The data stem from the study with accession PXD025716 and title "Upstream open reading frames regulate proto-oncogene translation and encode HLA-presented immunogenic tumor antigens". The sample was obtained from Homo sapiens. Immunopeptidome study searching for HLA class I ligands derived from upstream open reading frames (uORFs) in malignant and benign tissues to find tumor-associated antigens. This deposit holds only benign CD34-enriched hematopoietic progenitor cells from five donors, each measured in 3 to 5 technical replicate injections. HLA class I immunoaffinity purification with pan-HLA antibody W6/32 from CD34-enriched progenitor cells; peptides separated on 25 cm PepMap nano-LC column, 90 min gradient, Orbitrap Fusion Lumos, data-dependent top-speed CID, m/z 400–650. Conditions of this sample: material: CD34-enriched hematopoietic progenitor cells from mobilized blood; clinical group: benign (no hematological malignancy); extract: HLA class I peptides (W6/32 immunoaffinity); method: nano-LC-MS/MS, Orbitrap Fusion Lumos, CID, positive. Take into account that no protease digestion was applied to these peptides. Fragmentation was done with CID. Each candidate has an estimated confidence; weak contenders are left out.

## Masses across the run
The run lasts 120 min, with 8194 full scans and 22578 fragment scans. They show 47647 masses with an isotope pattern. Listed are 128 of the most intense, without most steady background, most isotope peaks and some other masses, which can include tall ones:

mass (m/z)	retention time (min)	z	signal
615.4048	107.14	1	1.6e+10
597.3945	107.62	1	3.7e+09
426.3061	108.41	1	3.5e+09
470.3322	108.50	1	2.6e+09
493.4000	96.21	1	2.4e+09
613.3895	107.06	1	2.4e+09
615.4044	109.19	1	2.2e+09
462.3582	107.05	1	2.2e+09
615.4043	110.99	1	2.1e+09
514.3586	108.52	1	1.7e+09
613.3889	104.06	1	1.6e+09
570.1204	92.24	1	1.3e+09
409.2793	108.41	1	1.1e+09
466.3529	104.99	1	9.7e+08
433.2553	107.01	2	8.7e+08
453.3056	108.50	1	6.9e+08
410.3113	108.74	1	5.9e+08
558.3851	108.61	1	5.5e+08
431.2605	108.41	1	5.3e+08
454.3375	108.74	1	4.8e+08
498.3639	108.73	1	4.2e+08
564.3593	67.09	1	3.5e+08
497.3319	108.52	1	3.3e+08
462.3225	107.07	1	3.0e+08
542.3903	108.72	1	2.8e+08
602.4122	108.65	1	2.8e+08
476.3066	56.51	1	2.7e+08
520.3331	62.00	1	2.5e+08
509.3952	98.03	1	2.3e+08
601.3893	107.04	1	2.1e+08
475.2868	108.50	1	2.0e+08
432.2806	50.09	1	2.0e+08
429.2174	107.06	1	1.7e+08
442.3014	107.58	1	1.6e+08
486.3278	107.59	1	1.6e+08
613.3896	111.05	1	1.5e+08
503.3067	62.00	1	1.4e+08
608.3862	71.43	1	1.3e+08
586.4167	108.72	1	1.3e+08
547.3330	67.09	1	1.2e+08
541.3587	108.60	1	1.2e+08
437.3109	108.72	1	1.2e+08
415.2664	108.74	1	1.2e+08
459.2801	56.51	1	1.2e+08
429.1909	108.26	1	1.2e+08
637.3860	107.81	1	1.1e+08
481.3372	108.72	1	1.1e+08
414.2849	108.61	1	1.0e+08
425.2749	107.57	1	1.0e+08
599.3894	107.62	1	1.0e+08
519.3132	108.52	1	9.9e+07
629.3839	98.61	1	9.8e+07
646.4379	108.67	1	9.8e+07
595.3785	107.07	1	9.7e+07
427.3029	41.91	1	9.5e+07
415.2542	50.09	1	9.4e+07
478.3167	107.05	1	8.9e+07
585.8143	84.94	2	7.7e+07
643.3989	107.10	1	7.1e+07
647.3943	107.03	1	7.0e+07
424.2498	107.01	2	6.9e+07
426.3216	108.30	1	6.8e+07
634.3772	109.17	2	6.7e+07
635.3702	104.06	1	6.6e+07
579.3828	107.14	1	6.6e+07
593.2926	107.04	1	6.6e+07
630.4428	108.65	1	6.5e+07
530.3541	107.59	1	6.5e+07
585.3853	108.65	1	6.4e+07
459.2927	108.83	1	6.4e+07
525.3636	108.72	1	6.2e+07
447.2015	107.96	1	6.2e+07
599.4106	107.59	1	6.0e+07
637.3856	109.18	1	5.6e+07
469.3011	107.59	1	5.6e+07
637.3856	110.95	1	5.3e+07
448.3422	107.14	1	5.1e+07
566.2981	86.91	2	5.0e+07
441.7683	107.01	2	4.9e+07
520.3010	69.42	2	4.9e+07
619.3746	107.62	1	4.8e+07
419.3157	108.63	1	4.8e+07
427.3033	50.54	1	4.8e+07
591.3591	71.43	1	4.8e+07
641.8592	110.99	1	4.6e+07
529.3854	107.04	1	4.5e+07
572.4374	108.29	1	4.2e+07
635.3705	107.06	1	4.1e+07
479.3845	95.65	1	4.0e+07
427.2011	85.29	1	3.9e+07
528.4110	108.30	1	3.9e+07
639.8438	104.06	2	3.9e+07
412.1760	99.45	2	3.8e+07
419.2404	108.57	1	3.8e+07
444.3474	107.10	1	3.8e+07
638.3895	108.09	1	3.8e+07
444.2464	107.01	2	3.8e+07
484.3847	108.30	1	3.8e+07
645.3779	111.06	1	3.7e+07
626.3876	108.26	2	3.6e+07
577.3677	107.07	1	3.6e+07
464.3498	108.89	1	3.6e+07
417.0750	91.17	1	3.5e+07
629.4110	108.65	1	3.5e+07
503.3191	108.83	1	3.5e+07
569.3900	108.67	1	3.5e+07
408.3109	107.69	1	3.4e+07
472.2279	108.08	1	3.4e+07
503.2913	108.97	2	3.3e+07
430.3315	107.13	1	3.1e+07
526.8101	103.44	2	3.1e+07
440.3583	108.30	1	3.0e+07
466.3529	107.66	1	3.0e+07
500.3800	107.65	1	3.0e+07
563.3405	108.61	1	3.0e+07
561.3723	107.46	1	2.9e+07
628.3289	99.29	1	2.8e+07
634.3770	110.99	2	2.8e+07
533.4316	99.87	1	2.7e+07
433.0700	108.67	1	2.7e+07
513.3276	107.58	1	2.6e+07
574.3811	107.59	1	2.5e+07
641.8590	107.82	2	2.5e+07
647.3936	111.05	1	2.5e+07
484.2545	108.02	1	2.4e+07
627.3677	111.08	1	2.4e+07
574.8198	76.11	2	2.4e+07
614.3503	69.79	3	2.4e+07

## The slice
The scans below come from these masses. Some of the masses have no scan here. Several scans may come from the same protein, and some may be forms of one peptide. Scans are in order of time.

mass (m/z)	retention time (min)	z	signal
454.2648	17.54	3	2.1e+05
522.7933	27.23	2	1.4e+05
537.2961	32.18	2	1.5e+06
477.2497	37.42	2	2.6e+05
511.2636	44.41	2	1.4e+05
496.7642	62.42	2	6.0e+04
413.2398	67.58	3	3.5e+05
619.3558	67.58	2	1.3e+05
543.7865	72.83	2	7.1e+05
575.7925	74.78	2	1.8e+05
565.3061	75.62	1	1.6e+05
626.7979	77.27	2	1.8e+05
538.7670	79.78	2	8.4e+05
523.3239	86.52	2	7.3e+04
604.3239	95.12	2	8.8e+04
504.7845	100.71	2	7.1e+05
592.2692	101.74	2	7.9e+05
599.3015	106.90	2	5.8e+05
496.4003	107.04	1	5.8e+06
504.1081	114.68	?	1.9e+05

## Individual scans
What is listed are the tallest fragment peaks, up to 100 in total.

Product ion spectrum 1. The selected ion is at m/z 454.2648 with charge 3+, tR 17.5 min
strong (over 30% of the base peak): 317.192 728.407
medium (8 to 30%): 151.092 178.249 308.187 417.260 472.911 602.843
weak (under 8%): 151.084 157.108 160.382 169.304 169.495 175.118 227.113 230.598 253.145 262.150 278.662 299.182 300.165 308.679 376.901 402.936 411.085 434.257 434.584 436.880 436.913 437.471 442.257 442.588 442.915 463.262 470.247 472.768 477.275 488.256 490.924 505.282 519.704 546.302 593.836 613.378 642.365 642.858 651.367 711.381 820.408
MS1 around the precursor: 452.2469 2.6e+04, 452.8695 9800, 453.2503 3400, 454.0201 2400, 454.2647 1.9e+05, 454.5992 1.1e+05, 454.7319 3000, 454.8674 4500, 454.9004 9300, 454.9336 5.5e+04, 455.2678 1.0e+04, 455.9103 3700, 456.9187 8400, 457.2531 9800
Suggested sequence: RIFPVDKSRSR 0.99
Protein: DDB1- and CUL4-associated factor 13 (DCAF13, Q9NV06)
Fragment assignments:
157.108  y1-H2O
175.118  y1
253.145  y4²⁺
262.150  y2
308.187  y5-H2O²⁺
308.679  y5-NH3²⁺
317.192  y5²⁺
417.260  b3
463.262  b8-H2O²⁺
472.768  y8²⁺
488.256  y4-NH3
505.282  y4
546.302  y9²⁺
593.836  b10²⁺
602.843  y10²⁺
613.378  b5
711.381  b6-NH3
728.407  b6

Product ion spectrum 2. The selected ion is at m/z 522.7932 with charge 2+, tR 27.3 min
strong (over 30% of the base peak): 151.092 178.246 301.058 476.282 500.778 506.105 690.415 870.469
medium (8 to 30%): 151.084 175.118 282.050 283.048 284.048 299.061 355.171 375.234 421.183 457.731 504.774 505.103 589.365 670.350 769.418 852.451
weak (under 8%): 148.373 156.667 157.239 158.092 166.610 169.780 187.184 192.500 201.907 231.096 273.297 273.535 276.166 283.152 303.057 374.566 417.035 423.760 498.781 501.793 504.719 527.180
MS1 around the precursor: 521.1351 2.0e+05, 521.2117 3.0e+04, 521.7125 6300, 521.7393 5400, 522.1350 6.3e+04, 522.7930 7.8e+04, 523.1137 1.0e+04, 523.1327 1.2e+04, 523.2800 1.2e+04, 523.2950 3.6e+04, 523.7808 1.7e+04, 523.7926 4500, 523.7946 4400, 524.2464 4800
Suggested sequence: [Gln->pyro-Glu]-QSRTITVTR 0.99
Protein: Neuroblast differentiation-associated protein AHNAK (AHNAK, Q09666)
Fragment assignments:
158.092  y1-NH3
175.118  y1
276.166  y2
355.171  b3
375.234  y3
423.760  y7²⁺
476.282  y4
589.365  y5
670.350  b6
690.415  y6
769.418  b7
852.451  b8-H2O
870.469  b8

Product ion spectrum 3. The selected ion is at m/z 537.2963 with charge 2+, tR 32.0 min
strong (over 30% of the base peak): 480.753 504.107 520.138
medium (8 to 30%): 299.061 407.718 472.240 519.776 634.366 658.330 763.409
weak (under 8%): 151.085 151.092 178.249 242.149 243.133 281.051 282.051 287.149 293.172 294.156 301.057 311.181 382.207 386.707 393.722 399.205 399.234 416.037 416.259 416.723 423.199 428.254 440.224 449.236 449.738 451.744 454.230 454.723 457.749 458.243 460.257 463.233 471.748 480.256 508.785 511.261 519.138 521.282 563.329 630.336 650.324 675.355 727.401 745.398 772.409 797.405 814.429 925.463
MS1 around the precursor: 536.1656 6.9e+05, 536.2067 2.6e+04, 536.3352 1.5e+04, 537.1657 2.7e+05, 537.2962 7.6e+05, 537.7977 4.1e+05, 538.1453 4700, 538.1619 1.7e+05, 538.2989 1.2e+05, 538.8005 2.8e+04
Suggested sequence: GPREAFRQL 0.99
Protein: SCAN domain-containing protein 1 (SCAND1, P57086)
Fragment assignments:
242.149  y2-H2O
243.133  y2-NH3
293.172  b3-H2O
294.156  b3-NH3
311.181  b3
382.207  y6²⁺
399.205  b7-NH3²⁺
399.234  y3-NH3
407.718  b7²⁺
416.259  y3
423.199  b4-NH3
440.224  b4
451.744  y7-NH3²⁺
460.257  y7²⁺
463.233  b8-NH3²⁺
471.748  b8²⁺
508.785  y8²⁺
511.261  b5
563.329  y4
630.336  a6
634.366  y5
658.330  b6
745.398  y6-H2O
763.409  y6
797.405  b7-NH3
814.429  b7
925.463  b8-NH3

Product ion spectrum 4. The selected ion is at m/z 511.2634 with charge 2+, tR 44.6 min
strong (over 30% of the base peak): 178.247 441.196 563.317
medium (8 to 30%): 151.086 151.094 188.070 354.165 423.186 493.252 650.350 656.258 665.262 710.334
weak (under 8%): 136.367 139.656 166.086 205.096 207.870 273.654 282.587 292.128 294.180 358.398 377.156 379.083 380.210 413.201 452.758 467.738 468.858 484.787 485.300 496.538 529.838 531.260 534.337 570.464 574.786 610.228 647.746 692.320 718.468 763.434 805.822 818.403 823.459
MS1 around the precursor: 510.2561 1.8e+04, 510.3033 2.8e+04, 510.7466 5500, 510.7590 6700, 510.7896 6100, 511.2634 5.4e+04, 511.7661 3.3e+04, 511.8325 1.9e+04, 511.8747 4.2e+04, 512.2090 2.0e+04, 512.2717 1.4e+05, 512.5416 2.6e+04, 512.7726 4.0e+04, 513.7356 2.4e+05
Suggested sequence: EELSPTAKF 0.99
Protein: Krueppel-like factor 6 (KLF6, Q99612)
Fragment assignments:
166.086  y1
294.180  y2
354.165  b3-H2O
441.196  b4-H2O
563.317  y5
650.350  y6
710.334  b7-H2O
763.434  y7

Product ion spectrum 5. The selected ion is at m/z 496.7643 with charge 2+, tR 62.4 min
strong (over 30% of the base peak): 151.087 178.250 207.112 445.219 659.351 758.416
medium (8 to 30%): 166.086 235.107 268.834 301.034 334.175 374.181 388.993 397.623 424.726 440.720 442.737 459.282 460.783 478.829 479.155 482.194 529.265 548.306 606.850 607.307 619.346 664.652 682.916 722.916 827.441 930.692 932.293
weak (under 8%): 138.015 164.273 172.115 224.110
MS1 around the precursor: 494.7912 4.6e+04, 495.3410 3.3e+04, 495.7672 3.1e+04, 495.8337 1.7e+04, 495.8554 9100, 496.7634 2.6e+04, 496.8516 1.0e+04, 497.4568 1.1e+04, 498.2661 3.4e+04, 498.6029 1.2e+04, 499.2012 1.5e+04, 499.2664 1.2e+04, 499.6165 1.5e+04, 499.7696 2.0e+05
Suggested sequence: AYVTLAAHF 0.99
Protein: E3 SUMO-protein ligase ZBED1 (ZBED1, O96006)
Fragment assignments:
166.086  y1
207.112  a2
235.107  b2
334.175  b3
374.181  y3
445.219  y4
548.306  b5
619.346  b6
659.351  y6
758.416  y7
827.441  b8

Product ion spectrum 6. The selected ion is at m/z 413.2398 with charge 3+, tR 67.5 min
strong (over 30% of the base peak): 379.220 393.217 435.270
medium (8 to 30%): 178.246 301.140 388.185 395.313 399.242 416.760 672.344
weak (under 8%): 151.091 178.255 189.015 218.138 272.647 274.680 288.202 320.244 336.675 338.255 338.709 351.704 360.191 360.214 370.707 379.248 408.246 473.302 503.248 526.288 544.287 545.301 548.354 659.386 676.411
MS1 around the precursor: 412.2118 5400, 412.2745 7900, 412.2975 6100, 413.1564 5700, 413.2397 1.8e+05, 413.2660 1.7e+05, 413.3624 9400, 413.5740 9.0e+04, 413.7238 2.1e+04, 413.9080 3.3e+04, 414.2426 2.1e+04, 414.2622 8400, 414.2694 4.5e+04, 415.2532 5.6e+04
Suggested sequence: EYLRQIFRL 0.99
Protein: Sphingomyelin phosphodiesterase 4 (SMPD4, Q9NXE4)
Fragment assignments:
218.138  y3²⁺
272.647  b4-H2O²⁺
274.680  y4²⁺
288.202  y2
336.675  b5-H2O²⁺
338.709  y5²⁺
388.185  b3-H2O
393.217  b6-H2O²⁺
408.246  y6-NH3²⁺
416.760  y6²⁺
435.270  y3
473.302  y7²⁺
544.287  b4-H2O
548.354  y4
659.386  y5-NH3
672.344  b5-H2O
676.411  y5

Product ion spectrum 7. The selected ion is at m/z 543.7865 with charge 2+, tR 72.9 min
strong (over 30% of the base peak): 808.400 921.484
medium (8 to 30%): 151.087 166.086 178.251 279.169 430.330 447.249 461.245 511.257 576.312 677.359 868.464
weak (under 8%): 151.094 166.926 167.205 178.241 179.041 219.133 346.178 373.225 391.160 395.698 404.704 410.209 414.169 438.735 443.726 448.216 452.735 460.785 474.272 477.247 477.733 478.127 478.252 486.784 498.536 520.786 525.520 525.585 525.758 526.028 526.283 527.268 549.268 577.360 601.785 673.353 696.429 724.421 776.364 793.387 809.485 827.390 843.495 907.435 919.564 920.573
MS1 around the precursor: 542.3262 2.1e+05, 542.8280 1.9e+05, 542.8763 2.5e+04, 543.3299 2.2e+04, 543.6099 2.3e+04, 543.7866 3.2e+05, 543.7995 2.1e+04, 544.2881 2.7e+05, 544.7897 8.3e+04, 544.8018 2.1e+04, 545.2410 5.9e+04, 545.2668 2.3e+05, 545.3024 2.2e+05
Suggested sequence: KFSNVTMLF 0.99
Protein: Guanylate cyclase soluble subunit alpha-1 (GUCY1A1, Q02108)
Fragment assignments:
166.086  y1
279.169  y2
346.178  b3-NH3
395.698  b7-H2O²⁺
404.704  b7²⁺
410.209  y3
448.216  int(FSNV)
452.735  b8-NH3²⁺
461.245  b8²⁺
477.247  b4
511.257  y4
576.312  b5
677.359  b6
793.387  y7-H2O
808.400  b7
921.484  b8

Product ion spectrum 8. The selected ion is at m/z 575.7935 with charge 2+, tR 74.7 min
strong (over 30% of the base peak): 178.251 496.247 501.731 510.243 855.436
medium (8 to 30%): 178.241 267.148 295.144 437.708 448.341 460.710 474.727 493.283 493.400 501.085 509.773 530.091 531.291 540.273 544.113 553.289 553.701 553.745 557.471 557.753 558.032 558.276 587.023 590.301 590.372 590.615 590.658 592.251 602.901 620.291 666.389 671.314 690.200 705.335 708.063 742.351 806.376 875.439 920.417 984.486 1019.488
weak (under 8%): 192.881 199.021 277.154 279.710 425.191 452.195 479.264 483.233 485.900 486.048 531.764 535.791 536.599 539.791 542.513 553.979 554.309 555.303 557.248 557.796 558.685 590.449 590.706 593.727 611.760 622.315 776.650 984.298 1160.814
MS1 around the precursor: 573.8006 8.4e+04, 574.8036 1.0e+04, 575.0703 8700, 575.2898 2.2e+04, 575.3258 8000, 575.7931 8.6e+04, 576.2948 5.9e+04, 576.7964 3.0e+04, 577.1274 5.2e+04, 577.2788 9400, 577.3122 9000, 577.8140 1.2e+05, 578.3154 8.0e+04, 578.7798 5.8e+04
Suggested sequence: APWQHWNVL 0.99
Protein: Integrin alpha-IIb (ITGA2B, P08514)
Fragment assignments:
452.195  b7-NH3²⁺
460.710  b7²⁺
483.233  b4
501.731  b8-NH3²⁺
510.243  b8²⁺
531.291  y4
531.764  y8-NH3²⁺
540.273  y8²⁺
620.291  b5
806.376  b6
920.417  b7
1019.488  b8
Probable co-eluting peptide: FFIAGRYEF, 2+, precursor 575.29. Ions: b2 295.144, b4 479.264, y5 671.314, y6 742.351, y7 855.436, b8 984.486

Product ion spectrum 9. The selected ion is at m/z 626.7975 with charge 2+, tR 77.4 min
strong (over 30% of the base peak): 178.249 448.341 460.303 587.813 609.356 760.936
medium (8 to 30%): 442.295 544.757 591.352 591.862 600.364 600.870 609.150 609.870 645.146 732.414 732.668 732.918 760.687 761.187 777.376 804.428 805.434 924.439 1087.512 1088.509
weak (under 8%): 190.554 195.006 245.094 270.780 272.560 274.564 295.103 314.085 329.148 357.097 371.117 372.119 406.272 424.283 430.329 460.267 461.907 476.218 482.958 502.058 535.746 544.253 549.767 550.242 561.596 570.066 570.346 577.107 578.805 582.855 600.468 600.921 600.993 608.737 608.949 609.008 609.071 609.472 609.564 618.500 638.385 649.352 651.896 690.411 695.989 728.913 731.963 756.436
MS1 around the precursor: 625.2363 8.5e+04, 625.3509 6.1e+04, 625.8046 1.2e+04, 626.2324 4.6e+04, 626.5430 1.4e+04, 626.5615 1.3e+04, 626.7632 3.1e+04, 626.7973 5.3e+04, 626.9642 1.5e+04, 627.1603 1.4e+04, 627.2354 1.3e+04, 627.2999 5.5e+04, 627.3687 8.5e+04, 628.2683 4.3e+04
Suggested sequence: KEYENIFYF 0.90
Protein: Zinc finger protein 606 (ZNF606, Q8WXB4)
Fragment assignments:
329.148  y2
476.218  y3
535.746  b8-NH3²⁺
544.253  b8²⁺
550.242  b4
777.376  b6
924.439  b7
1087.512  b8
1088.509  b8 isotope

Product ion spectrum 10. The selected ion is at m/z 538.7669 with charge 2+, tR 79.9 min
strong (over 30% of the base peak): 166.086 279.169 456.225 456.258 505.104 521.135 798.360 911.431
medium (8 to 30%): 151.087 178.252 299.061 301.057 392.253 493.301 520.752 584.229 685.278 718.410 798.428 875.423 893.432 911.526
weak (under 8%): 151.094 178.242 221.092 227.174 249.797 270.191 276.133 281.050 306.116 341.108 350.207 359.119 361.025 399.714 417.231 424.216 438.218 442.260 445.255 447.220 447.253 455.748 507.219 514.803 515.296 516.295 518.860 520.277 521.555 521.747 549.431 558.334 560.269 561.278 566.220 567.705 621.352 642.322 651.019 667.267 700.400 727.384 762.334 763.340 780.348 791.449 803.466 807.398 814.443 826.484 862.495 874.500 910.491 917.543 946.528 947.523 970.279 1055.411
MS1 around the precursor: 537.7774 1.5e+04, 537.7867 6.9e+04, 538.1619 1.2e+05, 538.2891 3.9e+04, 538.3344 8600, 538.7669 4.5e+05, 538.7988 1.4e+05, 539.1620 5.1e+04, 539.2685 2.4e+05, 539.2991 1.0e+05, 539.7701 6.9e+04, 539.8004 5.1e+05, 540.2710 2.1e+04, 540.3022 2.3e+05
Suggested sequence: EDNPQTLLF 0.99
Protein: ATP-dependent RNA helicase DDX50 (DDX50, Q9BQ39) (or a close relative)
Fragment assignments:
166.086  y1
279.169  y2
341.108  b3-H2O
359.119  b3
392.253  y3
493.301  y4
566.220  b5-H2O
584.229  b5
667.267  b6-H2O
685.278  b6
700.400  y6-H2O
718.410  y6
780.348  b7-H2O
798.360  b7
814.443  y7-H2O
893.432  b8-H2O

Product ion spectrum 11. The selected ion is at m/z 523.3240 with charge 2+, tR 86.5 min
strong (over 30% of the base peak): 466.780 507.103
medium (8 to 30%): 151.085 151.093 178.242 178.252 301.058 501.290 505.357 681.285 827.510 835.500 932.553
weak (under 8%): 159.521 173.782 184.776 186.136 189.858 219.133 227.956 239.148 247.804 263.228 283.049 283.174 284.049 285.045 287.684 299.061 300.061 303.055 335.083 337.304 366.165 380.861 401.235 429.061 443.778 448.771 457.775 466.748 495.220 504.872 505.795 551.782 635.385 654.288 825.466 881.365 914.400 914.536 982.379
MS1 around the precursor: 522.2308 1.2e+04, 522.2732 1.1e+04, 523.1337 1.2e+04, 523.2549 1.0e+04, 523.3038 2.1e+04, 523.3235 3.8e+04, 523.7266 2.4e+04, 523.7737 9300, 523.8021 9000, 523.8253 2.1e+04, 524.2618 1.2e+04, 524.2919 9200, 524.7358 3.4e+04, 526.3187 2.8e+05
Suggested sequence: IPSLRFLSL 0.99
Protein: Leucine-rich repeat-containing protein 46 (LRRC46, Q96FV0)
Fragment assignments:
219.133  y2
448.771  b8-H2O²⁺
457.775  b8²⁺
466.780  y8²⁺
635.385  y5
827.510  b7
835.500  y7
914.536  b8
932.553  y8

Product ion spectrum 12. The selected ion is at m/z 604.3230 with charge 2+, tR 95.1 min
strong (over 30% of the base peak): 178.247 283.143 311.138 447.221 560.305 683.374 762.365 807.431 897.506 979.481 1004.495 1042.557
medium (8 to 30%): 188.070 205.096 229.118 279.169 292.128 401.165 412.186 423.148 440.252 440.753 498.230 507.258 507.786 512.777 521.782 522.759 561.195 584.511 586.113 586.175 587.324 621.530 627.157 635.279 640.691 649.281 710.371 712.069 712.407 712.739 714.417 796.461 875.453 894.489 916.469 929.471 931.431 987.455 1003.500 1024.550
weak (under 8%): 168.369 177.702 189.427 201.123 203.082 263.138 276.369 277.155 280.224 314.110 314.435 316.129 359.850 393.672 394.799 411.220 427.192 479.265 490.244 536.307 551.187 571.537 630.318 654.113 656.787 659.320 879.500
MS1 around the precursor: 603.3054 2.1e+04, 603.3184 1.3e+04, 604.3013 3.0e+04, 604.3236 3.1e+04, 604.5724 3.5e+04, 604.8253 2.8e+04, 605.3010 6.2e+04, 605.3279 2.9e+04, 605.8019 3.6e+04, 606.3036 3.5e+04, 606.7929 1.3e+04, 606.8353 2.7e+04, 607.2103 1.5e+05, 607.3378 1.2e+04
Suggested sequence: FYTIFKELF 0.99
Protein: Mitochondrial import inner membrane translocase subunit Tim21 (TIMM21, Q9BVV7)
Fragment assignments:
279.169  y2
283.143  a2
311.138  b2
412.186  b3
440.252  y7-H2O²⁺
440.753  y7-H2O²⁺ isotope
507.258  b4-H2O
512.777  b8-H2O²⁺
521.782  b8²⁺
536.307  y4
683.374  y5
796.461  y6
879.500  y7-H2O
897.506  y7
929.471  b7
1024.550  b8-H2O
1042.557  b8

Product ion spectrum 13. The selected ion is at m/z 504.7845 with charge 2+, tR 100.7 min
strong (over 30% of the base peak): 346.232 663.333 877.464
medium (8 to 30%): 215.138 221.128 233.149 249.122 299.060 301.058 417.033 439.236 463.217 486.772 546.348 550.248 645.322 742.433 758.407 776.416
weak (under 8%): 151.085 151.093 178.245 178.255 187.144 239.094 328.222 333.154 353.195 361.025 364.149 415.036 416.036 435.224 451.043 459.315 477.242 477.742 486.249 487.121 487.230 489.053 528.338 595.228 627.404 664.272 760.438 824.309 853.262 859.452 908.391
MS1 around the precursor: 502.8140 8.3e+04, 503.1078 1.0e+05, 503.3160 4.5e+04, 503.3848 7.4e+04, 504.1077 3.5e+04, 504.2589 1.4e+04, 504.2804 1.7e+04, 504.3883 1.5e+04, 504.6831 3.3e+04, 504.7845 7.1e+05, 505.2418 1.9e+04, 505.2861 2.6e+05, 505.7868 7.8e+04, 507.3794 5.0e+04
Suggested sequence: TFDVSILTI 0.50; or TFDVSLLTI 0.50
Leucine and isoleucine cannot be told apart here.
Protein: Heat shock 70 kDa protein 1-like (HSPA1L, P34931) (or a close relative)
Fragment assignments for the leading candidate:
215.138  y2-H2O
221.128  a2
233.149  y2
249.122  b2
328.222  y3-H2O
346.232  y3
364.149  b3
435.224  a4
459.315  y4
463.217  b4
528.338  y5-H2O
546.348  y5
550.248  b5
627.404  y6-H2O
645.322  b6-H2O
663.333  b6
742.433  y7-H2O
758.407  b7-H2O
760.438  y7
776.416  b7
859.452  b8-H2O
877.464  b8

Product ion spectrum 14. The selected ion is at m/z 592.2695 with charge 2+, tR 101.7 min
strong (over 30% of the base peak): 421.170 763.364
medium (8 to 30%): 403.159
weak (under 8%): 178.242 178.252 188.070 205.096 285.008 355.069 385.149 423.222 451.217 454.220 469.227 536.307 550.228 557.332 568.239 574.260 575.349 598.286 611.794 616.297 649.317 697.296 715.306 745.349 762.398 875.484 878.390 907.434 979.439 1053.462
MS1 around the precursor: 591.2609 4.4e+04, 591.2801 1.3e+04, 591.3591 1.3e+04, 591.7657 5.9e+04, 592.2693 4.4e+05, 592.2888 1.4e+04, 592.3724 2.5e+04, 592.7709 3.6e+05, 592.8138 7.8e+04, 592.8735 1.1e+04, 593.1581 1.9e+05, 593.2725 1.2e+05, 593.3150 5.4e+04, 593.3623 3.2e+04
Suggested sequence: EEPIFFDTW 0.99
Protein: Interleukin-1 beta (IL1B, P01584)
Fragment assignments:
205.096  y1
403.159  y3-H2O
421.170  y3
451.217  b4-H2O
469.227  b4
550.228  y4-H2O
568.239  y4
598.286  b5-H2O
616.297  b5
697.296  y5-H2O
715.306  y5
745.349  b6-H2O
763.364  b6
878.390  b7
907.434  y7-H2O
979.439  b8

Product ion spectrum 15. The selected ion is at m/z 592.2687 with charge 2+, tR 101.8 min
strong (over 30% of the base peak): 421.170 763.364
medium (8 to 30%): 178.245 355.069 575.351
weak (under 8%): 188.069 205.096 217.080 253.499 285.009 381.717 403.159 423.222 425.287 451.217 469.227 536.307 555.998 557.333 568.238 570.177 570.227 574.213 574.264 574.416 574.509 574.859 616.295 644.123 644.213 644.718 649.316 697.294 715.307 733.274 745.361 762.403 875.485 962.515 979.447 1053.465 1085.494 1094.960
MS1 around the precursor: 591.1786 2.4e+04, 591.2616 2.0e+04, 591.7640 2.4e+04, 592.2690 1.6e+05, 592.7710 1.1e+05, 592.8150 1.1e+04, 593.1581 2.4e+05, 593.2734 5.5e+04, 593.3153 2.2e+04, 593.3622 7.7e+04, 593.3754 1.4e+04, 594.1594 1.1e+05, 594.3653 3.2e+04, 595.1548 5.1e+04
Same precursor as scan 14 and at about the same time. Shared peaks include that scan's b4, b5, b6, y1, y3, y4 and y5.
Suggested sequence: EEPIFFDTW 0.99
Protein: Interleukin-1 beta (IL1B, P01584)
Fragment assignments:
205.096  y1
217.080  int(DT)
403.159  y3-H2O
421.170  y3
451.217  b4-H2O
469.227  b4
568.238  y4
616.295  b5
697.294  y5-H2O
715.307  y5
763.364  b6

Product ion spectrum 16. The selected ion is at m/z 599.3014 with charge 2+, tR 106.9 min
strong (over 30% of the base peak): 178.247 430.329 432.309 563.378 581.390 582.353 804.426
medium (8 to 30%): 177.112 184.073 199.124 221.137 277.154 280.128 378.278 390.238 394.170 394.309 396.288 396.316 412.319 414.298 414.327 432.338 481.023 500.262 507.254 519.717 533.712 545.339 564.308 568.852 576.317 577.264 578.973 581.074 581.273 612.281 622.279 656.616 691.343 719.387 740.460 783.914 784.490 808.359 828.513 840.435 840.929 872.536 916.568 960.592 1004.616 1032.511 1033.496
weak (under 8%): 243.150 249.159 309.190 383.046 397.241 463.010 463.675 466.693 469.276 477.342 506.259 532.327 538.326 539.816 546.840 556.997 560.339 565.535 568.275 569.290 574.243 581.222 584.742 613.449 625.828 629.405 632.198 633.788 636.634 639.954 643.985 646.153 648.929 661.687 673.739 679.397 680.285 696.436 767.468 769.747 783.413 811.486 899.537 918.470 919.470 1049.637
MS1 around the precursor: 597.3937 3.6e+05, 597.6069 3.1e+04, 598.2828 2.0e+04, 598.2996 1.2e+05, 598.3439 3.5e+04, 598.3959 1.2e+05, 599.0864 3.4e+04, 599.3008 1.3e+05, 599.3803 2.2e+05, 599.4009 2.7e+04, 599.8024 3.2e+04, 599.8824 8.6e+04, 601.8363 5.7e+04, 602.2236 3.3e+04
Suggested sequence: IYIWDLNNF 0.99
Protein: Protein transport protein Sec31A (SEC31A, O94979)
Fragment assignments:
249.159  a2
277.154  b2
280.128  y2
390.238  b3
394.170  y3
507.254  y4
576.317  b4
622.279  y5
691.343  b5
804.426  b6
808.359  y6
918.470  b7
919.470  b7 isotope
1032.511  b8

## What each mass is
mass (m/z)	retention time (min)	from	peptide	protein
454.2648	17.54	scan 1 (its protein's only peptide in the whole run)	RIFPVDKSRSR	DCAF13 (rests on one peptide)
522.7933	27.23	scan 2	[Gln->pyro-Glu]-QSRTITVTR	AHNAK
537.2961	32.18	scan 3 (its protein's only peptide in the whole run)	GPREAFRQL	SCAND1 (rests on one peptide)
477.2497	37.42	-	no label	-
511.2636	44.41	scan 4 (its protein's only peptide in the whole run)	EELSPTAKF	KLF6 (rests on one peptide)
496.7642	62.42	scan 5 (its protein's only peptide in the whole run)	AYVTLAAHF	ZBED1 (rests on one peptide)
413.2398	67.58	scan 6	EYLRQIFRL	SMPD4
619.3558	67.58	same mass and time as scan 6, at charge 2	EYLRQIFRL	SMPD4
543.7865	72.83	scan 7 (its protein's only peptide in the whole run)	KFSNVTMLF	GUCY1A1 (rests on one peptide)
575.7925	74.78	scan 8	APWQHWNVL	ITGA2B
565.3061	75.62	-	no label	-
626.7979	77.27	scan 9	KEYENIFYF	ZNF606
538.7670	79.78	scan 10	EDNPQTLLF	DDX50 (or a close relative)
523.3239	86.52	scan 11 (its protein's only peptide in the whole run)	IPSLRFLSL	LRRC46 (rests on one peptide)
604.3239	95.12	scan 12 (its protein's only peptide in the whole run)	FYTIFKELF	TIMM21 (rests on one peptide)
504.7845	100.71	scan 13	TFDVSILTI (I or L uncertain)	HSPA1L (or a close relative)
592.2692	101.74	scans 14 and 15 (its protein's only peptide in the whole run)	EEPIFFDTW	IL1B (rests on one peptide)
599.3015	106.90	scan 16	IYIWDLNNF	SEC31A
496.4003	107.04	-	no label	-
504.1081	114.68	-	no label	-